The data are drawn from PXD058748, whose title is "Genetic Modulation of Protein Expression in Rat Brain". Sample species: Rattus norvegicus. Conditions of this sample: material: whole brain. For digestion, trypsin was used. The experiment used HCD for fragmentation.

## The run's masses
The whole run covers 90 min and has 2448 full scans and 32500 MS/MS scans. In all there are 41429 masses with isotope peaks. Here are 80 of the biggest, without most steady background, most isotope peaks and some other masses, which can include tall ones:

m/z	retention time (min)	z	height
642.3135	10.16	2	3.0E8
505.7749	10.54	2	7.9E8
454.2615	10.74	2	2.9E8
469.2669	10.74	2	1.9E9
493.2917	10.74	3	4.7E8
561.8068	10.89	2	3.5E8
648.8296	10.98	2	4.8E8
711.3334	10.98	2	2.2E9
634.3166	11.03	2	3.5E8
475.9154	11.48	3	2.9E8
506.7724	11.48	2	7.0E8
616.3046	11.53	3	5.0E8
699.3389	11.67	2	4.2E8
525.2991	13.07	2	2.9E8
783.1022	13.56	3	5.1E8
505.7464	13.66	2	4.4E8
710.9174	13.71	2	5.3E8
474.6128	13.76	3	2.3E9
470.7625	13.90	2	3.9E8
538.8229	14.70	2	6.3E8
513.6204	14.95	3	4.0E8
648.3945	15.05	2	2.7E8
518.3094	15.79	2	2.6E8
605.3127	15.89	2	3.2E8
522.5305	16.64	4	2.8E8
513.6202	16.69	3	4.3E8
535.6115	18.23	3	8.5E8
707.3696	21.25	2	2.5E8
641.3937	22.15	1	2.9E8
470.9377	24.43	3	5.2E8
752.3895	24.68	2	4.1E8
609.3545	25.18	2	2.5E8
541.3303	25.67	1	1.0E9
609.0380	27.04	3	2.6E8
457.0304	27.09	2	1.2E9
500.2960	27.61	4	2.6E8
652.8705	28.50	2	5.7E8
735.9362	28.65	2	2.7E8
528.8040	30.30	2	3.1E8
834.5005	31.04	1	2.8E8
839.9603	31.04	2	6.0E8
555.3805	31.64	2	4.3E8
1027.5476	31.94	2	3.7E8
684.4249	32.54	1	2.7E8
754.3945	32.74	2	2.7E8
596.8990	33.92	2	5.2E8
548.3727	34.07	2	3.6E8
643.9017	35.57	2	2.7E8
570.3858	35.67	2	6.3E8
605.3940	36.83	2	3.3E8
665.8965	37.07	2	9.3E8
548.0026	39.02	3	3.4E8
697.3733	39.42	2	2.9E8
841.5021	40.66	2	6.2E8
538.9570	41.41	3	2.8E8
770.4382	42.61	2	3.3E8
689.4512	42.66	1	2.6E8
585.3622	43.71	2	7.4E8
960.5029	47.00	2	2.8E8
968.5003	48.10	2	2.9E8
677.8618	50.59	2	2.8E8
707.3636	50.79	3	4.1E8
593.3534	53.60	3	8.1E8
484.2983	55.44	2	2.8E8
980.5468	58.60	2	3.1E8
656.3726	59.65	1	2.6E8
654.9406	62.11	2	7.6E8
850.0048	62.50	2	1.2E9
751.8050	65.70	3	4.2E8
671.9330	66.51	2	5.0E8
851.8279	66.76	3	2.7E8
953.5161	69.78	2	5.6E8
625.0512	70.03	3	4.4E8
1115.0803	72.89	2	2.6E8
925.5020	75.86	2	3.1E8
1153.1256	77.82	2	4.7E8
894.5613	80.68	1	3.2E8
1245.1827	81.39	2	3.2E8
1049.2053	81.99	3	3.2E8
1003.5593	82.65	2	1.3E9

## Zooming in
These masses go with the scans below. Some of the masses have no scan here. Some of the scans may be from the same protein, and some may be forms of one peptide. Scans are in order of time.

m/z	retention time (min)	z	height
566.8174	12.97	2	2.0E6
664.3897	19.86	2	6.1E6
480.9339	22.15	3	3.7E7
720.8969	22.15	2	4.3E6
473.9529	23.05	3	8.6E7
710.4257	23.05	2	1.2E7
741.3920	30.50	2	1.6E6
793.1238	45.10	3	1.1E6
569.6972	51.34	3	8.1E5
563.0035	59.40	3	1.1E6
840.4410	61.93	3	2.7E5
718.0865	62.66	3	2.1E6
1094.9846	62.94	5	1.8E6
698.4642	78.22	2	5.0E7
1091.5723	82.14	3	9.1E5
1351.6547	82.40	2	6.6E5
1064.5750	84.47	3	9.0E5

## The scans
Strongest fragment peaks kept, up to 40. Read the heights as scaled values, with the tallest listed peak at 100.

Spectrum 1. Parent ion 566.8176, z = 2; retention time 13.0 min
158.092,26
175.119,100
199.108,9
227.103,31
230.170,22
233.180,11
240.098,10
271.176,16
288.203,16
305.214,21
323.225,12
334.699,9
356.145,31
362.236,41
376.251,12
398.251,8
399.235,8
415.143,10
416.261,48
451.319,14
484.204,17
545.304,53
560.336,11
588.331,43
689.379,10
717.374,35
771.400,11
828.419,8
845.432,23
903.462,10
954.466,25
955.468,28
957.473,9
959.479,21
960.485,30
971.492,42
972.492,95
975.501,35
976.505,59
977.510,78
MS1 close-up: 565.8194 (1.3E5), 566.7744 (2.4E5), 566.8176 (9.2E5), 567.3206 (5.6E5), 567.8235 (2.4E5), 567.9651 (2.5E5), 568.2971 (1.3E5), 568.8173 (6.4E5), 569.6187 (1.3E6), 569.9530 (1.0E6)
Peptide call: [TMTpro]-GPEEQLR
Conf.: 99%
Fragment ions: 158.092 y1-NH3; 175.119 y1; 271.176 y2-NH3; 288.203 y2; 305.214 intact tag; 356.145 internal-PEE; 362.236 b1; 398.251 y3-H2O; 399.235 y3-NH3; 416.261 y3; 484.204 internal-PEEQ; 545.304 y4; 560.336 a3; 588.331 b3; 689.379 a4; 717.374 b4; 771.400 y6; 845.432 b5

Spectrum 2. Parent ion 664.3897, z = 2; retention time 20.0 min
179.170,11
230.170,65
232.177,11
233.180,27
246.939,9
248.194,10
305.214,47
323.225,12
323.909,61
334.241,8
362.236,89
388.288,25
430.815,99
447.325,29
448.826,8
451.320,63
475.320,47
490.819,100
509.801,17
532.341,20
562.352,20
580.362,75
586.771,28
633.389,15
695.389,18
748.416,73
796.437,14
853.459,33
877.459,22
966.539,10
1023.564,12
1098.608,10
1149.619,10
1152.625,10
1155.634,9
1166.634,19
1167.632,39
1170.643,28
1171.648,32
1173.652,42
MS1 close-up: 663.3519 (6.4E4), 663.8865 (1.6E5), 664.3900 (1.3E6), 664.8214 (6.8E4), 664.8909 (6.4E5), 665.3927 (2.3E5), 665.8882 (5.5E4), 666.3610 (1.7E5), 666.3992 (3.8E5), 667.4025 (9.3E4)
Peptide call: [TMTpro]-GIGTDEK[TMTpro]
Conf.: 99%
Fragment ions: 305.214 intact tag; 334.241 a1; 362.236 b1; 447.325 a2; 451.320 y1; 475.320 b2; 532.341 b3; 562.352 y2-H2O; 580.362 y2; 633.389 b4; 695.389 y3; 748.416 b5; 796.437 y4; 853.459 y5; 877.459 b6; 966.539 y6

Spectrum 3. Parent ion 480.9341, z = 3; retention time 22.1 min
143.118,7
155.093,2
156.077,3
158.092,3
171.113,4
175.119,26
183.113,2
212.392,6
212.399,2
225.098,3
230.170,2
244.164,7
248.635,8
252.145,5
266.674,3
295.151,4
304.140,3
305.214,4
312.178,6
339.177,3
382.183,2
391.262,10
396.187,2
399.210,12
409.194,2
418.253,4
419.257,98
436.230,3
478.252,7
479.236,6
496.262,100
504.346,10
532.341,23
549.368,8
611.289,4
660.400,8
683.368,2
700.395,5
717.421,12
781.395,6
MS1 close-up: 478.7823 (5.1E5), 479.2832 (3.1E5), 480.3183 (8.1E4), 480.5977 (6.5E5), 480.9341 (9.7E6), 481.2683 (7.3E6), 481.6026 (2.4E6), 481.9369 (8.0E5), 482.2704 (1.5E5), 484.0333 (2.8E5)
Peptide call: [TMTpro]-NLQGLDPSHR
Conf.: 99%
Fragment ions: 143.118 internal-GL-CO; 158.092 y1-NH3; 171.113 internal-GL; 175.119 y1; 225.098 internal-SH; 248.635 y4^2; 295.151 y2-NH3; 305.214 intact tag; 312.178 y2; 382.183 y3-NH3; 391.262 a1; 399.210 y3; 419.257 b1; 478.252 y4-H2O; 479.236 y4-NH3; 496.262 y4; 504.346 a2; 532.341 b2; 611.289 y5; 660.400 b3; 700.395 b4-NH3; 717.421 b4; 781.395 y7

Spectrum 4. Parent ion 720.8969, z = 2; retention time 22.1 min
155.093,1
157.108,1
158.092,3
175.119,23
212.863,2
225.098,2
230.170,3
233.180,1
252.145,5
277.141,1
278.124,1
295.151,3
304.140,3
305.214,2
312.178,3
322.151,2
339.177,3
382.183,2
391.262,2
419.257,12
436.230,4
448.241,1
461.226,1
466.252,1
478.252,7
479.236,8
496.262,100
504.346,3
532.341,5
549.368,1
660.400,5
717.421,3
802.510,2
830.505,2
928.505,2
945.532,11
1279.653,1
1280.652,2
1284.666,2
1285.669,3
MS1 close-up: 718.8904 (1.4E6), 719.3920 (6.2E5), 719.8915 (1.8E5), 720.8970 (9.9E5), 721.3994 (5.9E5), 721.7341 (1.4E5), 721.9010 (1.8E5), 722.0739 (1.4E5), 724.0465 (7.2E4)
Same neutral mass as scan 3, at another charge and at about the same time. Recurring here: that scan's b1, b2, b3, b4, y1, y2 and y4.
Peptide call: [TMTpro]-NLQGLDPSHR
Conf.: 99%
Fragment ions: 157.108 y1-H2O; 158.092 y1-NH3; 175.119 y1; 225.098 internal-SH; 295.151 y2-NH3; 304.140 internal-PSH-H2O; 305.214 intact tag; 312.178 y2; 322.151 internal-PSH; 382.183 y3-NH3; 391.262 a1; 419.257 b1; 478.252 y4-H2O; 479.236 y4-NH3; 496.262 y4; 504.346 a2; 532.341 b2; 660.400 b3; 717.421 b4; 802.510 a5; 830.505 b5; 928.505 b6-NH3; 945.532 b6

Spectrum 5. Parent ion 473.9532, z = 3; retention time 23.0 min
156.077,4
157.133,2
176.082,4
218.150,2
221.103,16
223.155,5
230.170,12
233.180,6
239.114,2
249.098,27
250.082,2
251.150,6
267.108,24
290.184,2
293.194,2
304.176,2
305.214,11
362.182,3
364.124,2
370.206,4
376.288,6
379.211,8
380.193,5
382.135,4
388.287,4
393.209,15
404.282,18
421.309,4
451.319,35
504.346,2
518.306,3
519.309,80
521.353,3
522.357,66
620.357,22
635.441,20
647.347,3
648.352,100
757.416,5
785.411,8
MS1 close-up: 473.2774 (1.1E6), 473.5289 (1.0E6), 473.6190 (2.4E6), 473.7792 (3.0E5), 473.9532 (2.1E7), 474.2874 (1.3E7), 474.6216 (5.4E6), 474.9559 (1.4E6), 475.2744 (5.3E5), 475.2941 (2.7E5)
Peptide call: [TMTpro]-VDEHLAK[TMTpro]
Conf.: 99%
Fragment ions: 223.155 internal-HL-CO; 239.114 internal-EH-CO; 249.098 internal-EH-H2O; 251.150 internal-HL; 267.108 internal-EH; 305.214 intact tag; 362.182 internal-EHL-H2O; 364.124 internal-DEH-H2O; 376.288 a1; 380.193 internal-EHL; 382.135 internal-DEH; 393.209 b4^2; 404.282 b1; 451.319 y1; 504.346 y2-H2O; 519.309 b2; 522.357 y2; 620.357 a3; 635.441 y3; 648.352 b3; 757.416 a4; 785.411 b4

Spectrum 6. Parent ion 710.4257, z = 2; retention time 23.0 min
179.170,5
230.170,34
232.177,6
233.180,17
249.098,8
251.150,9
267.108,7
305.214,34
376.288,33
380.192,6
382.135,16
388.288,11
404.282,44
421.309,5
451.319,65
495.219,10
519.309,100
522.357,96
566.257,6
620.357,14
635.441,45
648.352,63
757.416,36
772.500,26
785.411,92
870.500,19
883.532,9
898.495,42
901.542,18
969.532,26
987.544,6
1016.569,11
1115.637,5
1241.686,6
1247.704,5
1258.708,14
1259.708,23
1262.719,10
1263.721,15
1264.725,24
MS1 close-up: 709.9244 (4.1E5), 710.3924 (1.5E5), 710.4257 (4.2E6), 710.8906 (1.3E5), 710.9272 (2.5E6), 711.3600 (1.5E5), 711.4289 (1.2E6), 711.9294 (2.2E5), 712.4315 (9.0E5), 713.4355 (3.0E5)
Same neutral mass as scan 5, at another charge and at about the same time. Shared peaks include scan 5's b1, b2, b3, b4, y1, y2 and y3.
Peptide call: [TMTpro]-VDEHLAK[TMTpro]
Conf.: 99%
Fragment ions: 249.098 internal-EH-H2O; 251.150 internal-HL; 267.108 internal-EH; 305.214 intact tag; 376.288 a1; 380.192 internal-EHL; 382.135 internal-DEH; 404.282 b1; 451.319 y1; 495.219 internal-DEHL; 519.309 b2; 522.357 y2; 620.357 a3; 635.441 y3; 648.352 b3; 757.416 a4; 772.500 y4; 785.411 b4; 870.500 a5; 883.532 y5-H2O; 898.495 b5; 901.542 y5; 969.532 b6; 1016.569 y6

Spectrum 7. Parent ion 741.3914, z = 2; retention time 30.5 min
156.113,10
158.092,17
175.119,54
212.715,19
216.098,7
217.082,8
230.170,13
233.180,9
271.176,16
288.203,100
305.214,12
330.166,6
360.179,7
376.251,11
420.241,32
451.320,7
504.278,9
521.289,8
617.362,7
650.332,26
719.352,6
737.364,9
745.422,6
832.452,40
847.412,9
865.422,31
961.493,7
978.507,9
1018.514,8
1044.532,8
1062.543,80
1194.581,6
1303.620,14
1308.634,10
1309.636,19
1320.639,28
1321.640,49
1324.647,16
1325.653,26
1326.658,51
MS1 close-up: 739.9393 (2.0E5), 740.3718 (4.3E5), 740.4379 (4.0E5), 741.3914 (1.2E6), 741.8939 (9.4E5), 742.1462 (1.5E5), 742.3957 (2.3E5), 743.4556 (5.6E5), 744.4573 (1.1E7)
Peptide call: [TMTpro]-DTESQLSELR
Conf.: 99%
Fragment ions: 158.092 y1-NH3; 175.119 y1; 216.098 internal-SQ; 217.082 internal-ES; 271.176 y2-NH3; 288.203 y2; 305.214 intact tag; 330.166 internal-LSE; 420.241 b1; 504.278 y4; 521.289 b2; 617.362 y5; 650.332 b3; 719.352 b4-H2O; 737.364 b4; 745.422 y6; 832.452 y7; 847.412 b5-H2O; 865.422 b5; 961.493 y8; 978.507 b6; 1044.532 y9-H2O; 1062.543 y9; 1194.581 b8

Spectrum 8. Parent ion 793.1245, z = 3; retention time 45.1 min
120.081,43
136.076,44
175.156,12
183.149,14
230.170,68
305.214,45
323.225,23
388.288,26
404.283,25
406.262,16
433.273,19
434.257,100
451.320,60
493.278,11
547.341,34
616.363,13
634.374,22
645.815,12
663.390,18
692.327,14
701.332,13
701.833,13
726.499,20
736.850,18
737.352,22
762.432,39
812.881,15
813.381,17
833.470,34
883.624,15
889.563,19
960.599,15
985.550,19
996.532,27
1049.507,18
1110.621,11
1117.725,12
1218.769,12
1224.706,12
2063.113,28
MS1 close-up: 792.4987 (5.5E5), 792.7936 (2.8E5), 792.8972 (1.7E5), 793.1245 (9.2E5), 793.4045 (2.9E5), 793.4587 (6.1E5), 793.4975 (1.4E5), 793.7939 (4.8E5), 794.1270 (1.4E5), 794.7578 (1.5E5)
Peptide call: [TMTpro]-EISQAYYTAYK[TMTpro]K[TMTpro]
Conf.: 99%
Fragment ions: 136.076 imm(Y); 305.214 intact tag; 406.262 a1; 434.257 b1; 451.320 y1; 547.341 b2; 616.363 b3-H2O; 634.374 b3; 762.432 b4; 833.470 b5; 883.624 y2; 996.532 b6; 1117.725 y4; 1218.769 y5

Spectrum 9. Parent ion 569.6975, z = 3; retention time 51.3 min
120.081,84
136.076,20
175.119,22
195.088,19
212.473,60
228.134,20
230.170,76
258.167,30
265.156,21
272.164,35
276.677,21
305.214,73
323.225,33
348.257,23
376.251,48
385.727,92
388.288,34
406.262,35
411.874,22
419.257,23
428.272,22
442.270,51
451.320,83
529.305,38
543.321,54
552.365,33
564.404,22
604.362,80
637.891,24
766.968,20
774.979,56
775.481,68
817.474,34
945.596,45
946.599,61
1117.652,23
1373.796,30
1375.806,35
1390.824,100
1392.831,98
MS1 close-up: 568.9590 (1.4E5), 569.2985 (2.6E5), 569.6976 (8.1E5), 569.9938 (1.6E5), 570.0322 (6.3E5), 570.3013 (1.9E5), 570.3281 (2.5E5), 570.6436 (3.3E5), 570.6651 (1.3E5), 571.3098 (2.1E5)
Peptide call: [TMTpro]-ALDVNVALRK[TMTpro]
Conf.: 90%
Fragment ions: 305.214 intact tag; 348.257 a1; 376.251 b1; 451.320 y1; 552.365 y7^2; 604.362 b3; 817.474 b5

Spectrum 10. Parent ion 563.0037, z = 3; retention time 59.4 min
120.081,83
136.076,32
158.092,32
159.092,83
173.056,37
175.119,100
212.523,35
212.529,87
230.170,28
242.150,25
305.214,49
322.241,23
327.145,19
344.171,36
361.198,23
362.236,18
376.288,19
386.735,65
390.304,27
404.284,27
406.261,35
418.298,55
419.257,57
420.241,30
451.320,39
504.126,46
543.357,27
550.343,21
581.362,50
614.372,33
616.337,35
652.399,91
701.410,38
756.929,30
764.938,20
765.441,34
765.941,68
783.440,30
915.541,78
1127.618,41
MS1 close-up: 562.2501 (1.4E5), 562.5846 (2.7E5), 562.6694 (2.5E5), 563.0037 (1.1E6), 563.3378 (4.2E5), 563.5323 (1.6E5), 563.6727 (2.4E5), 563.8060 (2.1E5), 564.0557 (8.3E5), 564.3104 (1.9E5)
Peptide call: [TMTpro]-VRPDTIIQVWR
Conf.: 99%
Fragment ions: 158.092 y1-NH3; 159.092 imm(W); 175.119 y1; 305.214 intact tag; 344.171 y2-NH3; 361.198 y2; 376.288 a1; 386.735 b4^2; 404.284 b1; 543.357 b2-NH3; 550.343 b7^2; 614.372 b8^2; 701.410 y5; 915.541 y7; 1127.618 y9

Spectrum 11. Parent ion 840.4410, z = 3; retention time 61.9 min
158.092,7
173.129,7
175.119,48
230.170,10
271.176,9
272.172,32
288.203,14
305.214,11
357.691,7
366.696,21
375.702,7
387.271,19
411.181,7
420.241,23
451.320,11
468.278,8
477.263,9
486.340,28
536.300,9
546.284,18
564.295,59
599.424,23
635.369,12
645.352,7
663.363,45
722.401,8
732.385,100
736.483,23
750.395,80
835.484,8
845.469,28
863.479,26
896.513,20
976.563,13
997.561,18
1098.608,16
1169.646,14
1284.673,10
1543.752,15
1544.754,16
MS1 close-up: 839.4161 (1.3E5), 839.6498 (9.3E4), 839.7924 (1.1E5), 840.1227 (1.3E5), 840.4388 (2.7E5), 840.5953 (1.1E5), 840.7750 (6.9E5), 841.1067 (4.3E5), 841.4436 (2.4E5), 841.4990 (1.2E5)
Peptide call: [TMTpro]-DGSVSILGSDDATTC[Carbamidomethyl]HIVVLR
Conf.: 99%
Fragment ions: 158.092 y1-NH3; 175.119 y1; 271.176 y2-NH3; 288.203 y2; 305.214 intact tag; 387.271 y3; 411.181 internal-C[Carbamidomethyl]HI; 420.241 b1; 477.263 b2; 486.340 y4; 536.300 a3; 546.284 b3-H2O; 564.295 b3; 599.424 y5; 635.369 a4; 645.352 b4-H2O; 663.363 b4; 722.401 a5; 732.385 b5-H2O; 736.483 y6; 750.395 b5; 835.484 a6; 845.469 b6-H2O; 863.479 b6; 896.513 y7; 976.563 b7; 997.561 y8; 1098.608 y9; 1169.646 y10; 1284.673 y11; 1543.752 y14; 1544.754 y14 isotope

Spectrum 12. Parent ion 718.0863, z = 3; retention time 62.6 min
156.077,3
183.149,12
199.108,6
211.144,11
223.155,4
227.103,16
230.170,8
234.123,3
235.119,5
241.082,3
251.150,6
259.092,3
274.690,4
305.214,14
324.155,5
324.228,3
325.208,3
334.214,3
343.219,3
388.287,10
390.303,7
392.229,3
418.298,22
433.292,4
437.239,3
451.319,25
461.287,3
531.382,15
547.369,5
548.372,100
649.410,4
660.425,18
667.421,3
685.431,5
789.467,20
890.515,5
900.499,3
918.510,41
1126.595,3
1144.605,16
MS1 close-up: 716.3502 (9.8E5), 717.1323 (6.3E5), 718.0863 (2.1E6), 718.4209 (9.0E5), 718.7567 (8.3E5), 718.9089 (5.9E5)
Peptide call: [TMTpro]-LLEEEPEPLLHPK[TMTpro]
Conf.: 99%
Fragment ions: 183.149 internal-PL-CO; 199.108 internal-EP-CO; 211.144 internal-PL; 223.155 internal-LH-CO; 227.103 internal-EP; 235.119 internal-HP; 241.082 internal-EE-H2O; 251.150 internal-LH; 259.092 internal-EE; 274.690 y2^2; 305.214 intact tag; 324.155 internal-PEP; 324.228 internal-PLL; 343.219 y3^2; 390.303 a1; 418.298 b1; 437.239 internal-PEPL; 451.319 y1; 461.287 internal-PLLH; 531.382 b2; 548.372 y2; 660.425 b3; 667.421 y3-H2O; 685.431 y3; 789.467 b4; 890.515 a5; 900.499 b5-H2O; 918.510 b5; 1126.595 b7-H2O; 1144.605 b7

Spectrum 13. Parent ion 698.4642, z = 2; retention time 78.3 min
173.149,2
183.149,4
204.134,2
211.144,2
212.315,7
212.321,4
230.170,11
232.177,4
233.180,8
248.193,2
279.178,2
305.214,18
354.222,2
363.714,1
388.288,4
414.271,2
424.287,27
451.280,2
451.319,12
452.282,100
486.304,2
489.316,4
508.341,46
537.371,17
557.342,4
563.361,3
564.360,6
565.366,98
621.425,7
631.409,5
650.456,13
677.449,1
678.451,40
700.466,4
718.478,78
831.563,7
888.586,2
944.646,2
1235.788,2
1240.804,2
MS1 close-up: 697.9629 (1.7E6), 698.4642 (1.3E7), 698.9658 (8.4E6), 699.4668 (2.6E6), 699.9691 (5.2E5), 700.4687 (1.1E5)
Peptide call: [TMTpro]-FIIPGLK[TMTpro]
Conf.: 25%
Alternative assignments: [TMTpro]-FLLPGLK[TMTpro], 25%; [TMTpro]-FILPGIK[TMTpro], 25%; [TMTpro]-FIIPLGK[TMTpro], 15%
Fragment ions for the leading candidate: 183.149 internal-IP-CO; 211.144 internal-IP; 305.214 intact tag; 424.287 a1; 451.319 y1; 452.282 b1; 537.371 a2; 565.366 b2; 621.425 y3; 650.456 a3; 678.451 b3; 700.466 y4-H2O; 718.478 y4; 831.563 y5; 944.646 y6

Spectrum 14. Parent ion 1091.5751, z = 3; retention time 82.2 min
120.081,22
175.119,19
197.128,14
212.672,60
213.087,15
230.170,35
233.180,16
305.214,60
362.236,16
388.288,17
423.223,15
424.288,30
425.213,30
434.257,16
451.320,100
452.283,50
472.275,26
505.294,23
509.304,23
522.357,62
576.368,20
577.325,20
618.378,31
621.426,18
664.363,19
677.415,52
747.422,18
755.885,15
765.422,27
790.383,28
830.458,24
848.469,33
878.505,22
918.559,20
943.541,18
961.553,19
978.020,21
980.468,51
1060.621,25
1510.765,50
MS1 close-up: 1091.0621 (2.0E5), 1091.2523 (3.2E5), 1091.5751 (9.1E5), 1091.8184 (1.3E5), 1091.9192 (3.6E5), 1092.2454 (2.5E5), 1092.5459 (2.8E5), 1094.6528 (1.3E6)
Peptide call: [TMTpro]-EAIETIVAAM[Oxidation]SNLVPPVELANPENQFR
Conf.: 90%
Fragment ions: 120.081 imm(F); 175.119 y1; 305.214 intact tag; 423.223 internal-PPVE; 434.257 b1; 505.294 b2; 618.378 b3; 747.422 b4; 755.885 y13^2; 790.383 y6; 830.458 b5-H2O; 848.469 b5; 943.541 b6-H2O; 961.553 b6; 1060.621 b7; 1510.765 y13

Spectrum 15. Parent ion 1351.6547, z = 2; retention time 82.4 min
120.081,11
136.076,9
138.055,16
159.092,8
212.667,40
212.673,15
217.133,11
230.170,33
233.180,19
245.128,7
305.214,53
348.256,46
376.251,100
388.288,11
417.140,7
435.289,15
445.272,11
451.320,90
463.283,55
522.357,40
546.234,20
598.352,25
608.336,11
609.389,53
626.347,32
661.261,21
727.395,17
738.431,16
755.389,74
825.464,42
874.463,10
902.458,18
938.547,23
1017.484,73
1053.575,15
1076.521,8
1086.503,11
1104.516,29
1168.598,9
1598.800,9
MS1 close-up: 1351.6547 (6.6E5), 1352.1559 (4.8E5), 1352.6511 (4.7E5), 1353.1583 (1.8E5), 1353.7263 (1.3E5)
Peptide call: [TMTpro]-ASYEFDSPFWDDISESAK[TMTpro]
Conf.: 99%
Fragment ions: 120.081 imm(F); 136.076 imm(Y); 159.092 imm(W); 217.133 internal-PF-CO; 245.128 internal-PF; 305.214 intact tag; 348.256 a1; 376.251 b1; 417.140 internal-WDD; 435.289 a2; 445.272 b2-H2O; 451.320 y1; 463.283 b2; 522.357 y2; 546.234 internal-PFWD; 598.352 a3; 608.336 b3-H2O; 609.389 y3; 626.347 b3; 661.261 internal-PFWDD; 727.395 a4; 738.431 y4; 755.389 b4; 825.464 y5; 874.463 a5; 902.458 b5; 938.547 y6; 1017.484 b6; 1053.575 y7; 1076.521 a7; 1086.503 b7-H2O; 1104.516 b7; 1168.598 y8; 1598.800 y11

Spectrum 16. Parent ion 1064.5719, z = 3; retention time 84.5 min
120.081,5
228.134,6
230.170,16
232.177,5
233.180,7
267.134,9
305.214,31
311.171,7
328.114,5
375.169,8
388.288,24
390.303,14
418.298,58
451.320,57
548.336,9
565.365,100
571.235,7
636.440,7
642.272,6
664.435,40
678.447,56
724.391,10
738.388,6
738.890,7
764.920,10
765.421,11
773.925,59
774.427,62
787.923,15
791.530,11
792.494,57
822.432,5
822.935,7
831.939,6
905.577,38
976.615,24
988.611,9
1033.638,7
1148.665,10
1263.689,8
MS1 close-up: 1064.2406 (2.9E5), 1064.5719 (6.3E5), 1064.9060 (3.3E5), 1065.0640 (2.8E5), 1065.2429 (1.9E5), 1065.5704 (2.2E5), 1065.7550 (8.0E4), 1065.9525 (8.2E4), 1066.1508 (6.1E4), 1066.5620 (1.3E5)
Peptide call: [TMTpro]-LFVQLAGDDM[Oxidation]EVSATELM[Oxidation]NILNK[TMTpro]
Conf.: 90%
Fragment ions: 120.081 imm(F); 228.134 internal-VQ; 305.214 intact tag; 375.169 internal-LM[Oxidation]N; 390.303 a1; 418.298 b1; 451.320 y1; 548.336 y2-NH3; 565.365 b2; 636.440 a3; 664.435 b3; 678.447 y3; 791.530 y4; 792.494 b4; 905.577 b5; 976.615 b6; 988.611 y6-CH4SO; 1033.638 b7; 1148.665 b8; 1263.689 b9

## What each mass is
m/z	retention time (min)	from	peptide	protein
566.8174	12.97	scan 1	[TMTpro]-GPEEQLR	Ntan1
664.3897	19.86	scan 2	[TMTpro]-GIGTDEK[TMTpro]	Anxa3 (or a close relative)
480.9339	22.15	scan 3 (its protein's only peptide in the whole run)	[TMTpro]-NLQGLDPSHR	Cck (rests on one peptide)
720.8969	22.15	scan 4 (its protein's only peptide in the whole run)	[TMTpro]-NLQGLDPSHR	Cck (rests on one peptide)
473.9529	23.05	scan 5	[TMTpro]-VDEHLAK[TMTpro]	Anxa3
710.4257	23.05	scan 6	[TMTpro]-VDEHLAK[TMTpro]	Anxa3
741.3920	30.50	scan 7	[TMTpro]-DTESQLSELR	Golga4
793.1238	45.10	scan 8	[TMTpro]-EISQAYYTAYK[TMTpro]K[TMTpro]	Anxa3
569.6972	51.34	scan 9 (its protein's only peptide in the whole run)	[TMTpro]-ALDVNVALRK[TMTpro]	Rbp1 (rests on one peptide)
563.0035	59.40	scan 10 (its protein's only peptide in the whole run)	[TMTpro]-VRPDTIIQVWR	Hexa (rests on one peptide)
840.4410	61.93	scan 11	[TMTpro]-DGSVSILGSDDATTC[Carbamidomethyl]HIVVLR	Ntan1
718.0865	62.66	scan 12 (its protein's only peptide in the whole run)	[TMTpro]-LLEEEPEPLLHPK[TMTpro]	Cep131 (rests on one peptide)
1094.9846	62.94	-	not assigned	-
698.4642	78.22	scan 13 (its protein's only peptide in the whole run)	[TMTpro]-FIIPGLK[TMTpro] (only a guess)	Apob, if the peptide is right (rests on one peptide)
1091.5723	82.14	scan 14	[TMTpro]-EAIETIVAAM[Oxidation]SNLVPPVELANPENQFR	Gnas
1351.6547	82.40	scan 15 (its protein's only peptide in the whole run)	[TMTpro]-ASYEFDSPFWDDISESAK[TMTpro]	Pnck (rests on one peptide)
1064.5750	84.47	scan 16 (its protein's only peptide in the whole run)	[TMTpro]-LFVQLAGDDM[Oxidation]EVSATELM[Oxidation]NILNK[TMTpro]	Capns1 (rests on one peptide)

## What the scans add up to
- Scans 1 and 11: 2 peptides of N-terminal asparagine amidase (Ntan1, A0ABK0LWK2). These scans cover residues 63-83 and 200-206 of its 311 residues.
- Scans 2, 5, 6 and 8: 3 peptides of Annexin A3 (Anxa3, P14669). These scans cover residues 34-40, 128-139 and 171-177 of its 324 residues. 1 of the peptides could also come from a close relative.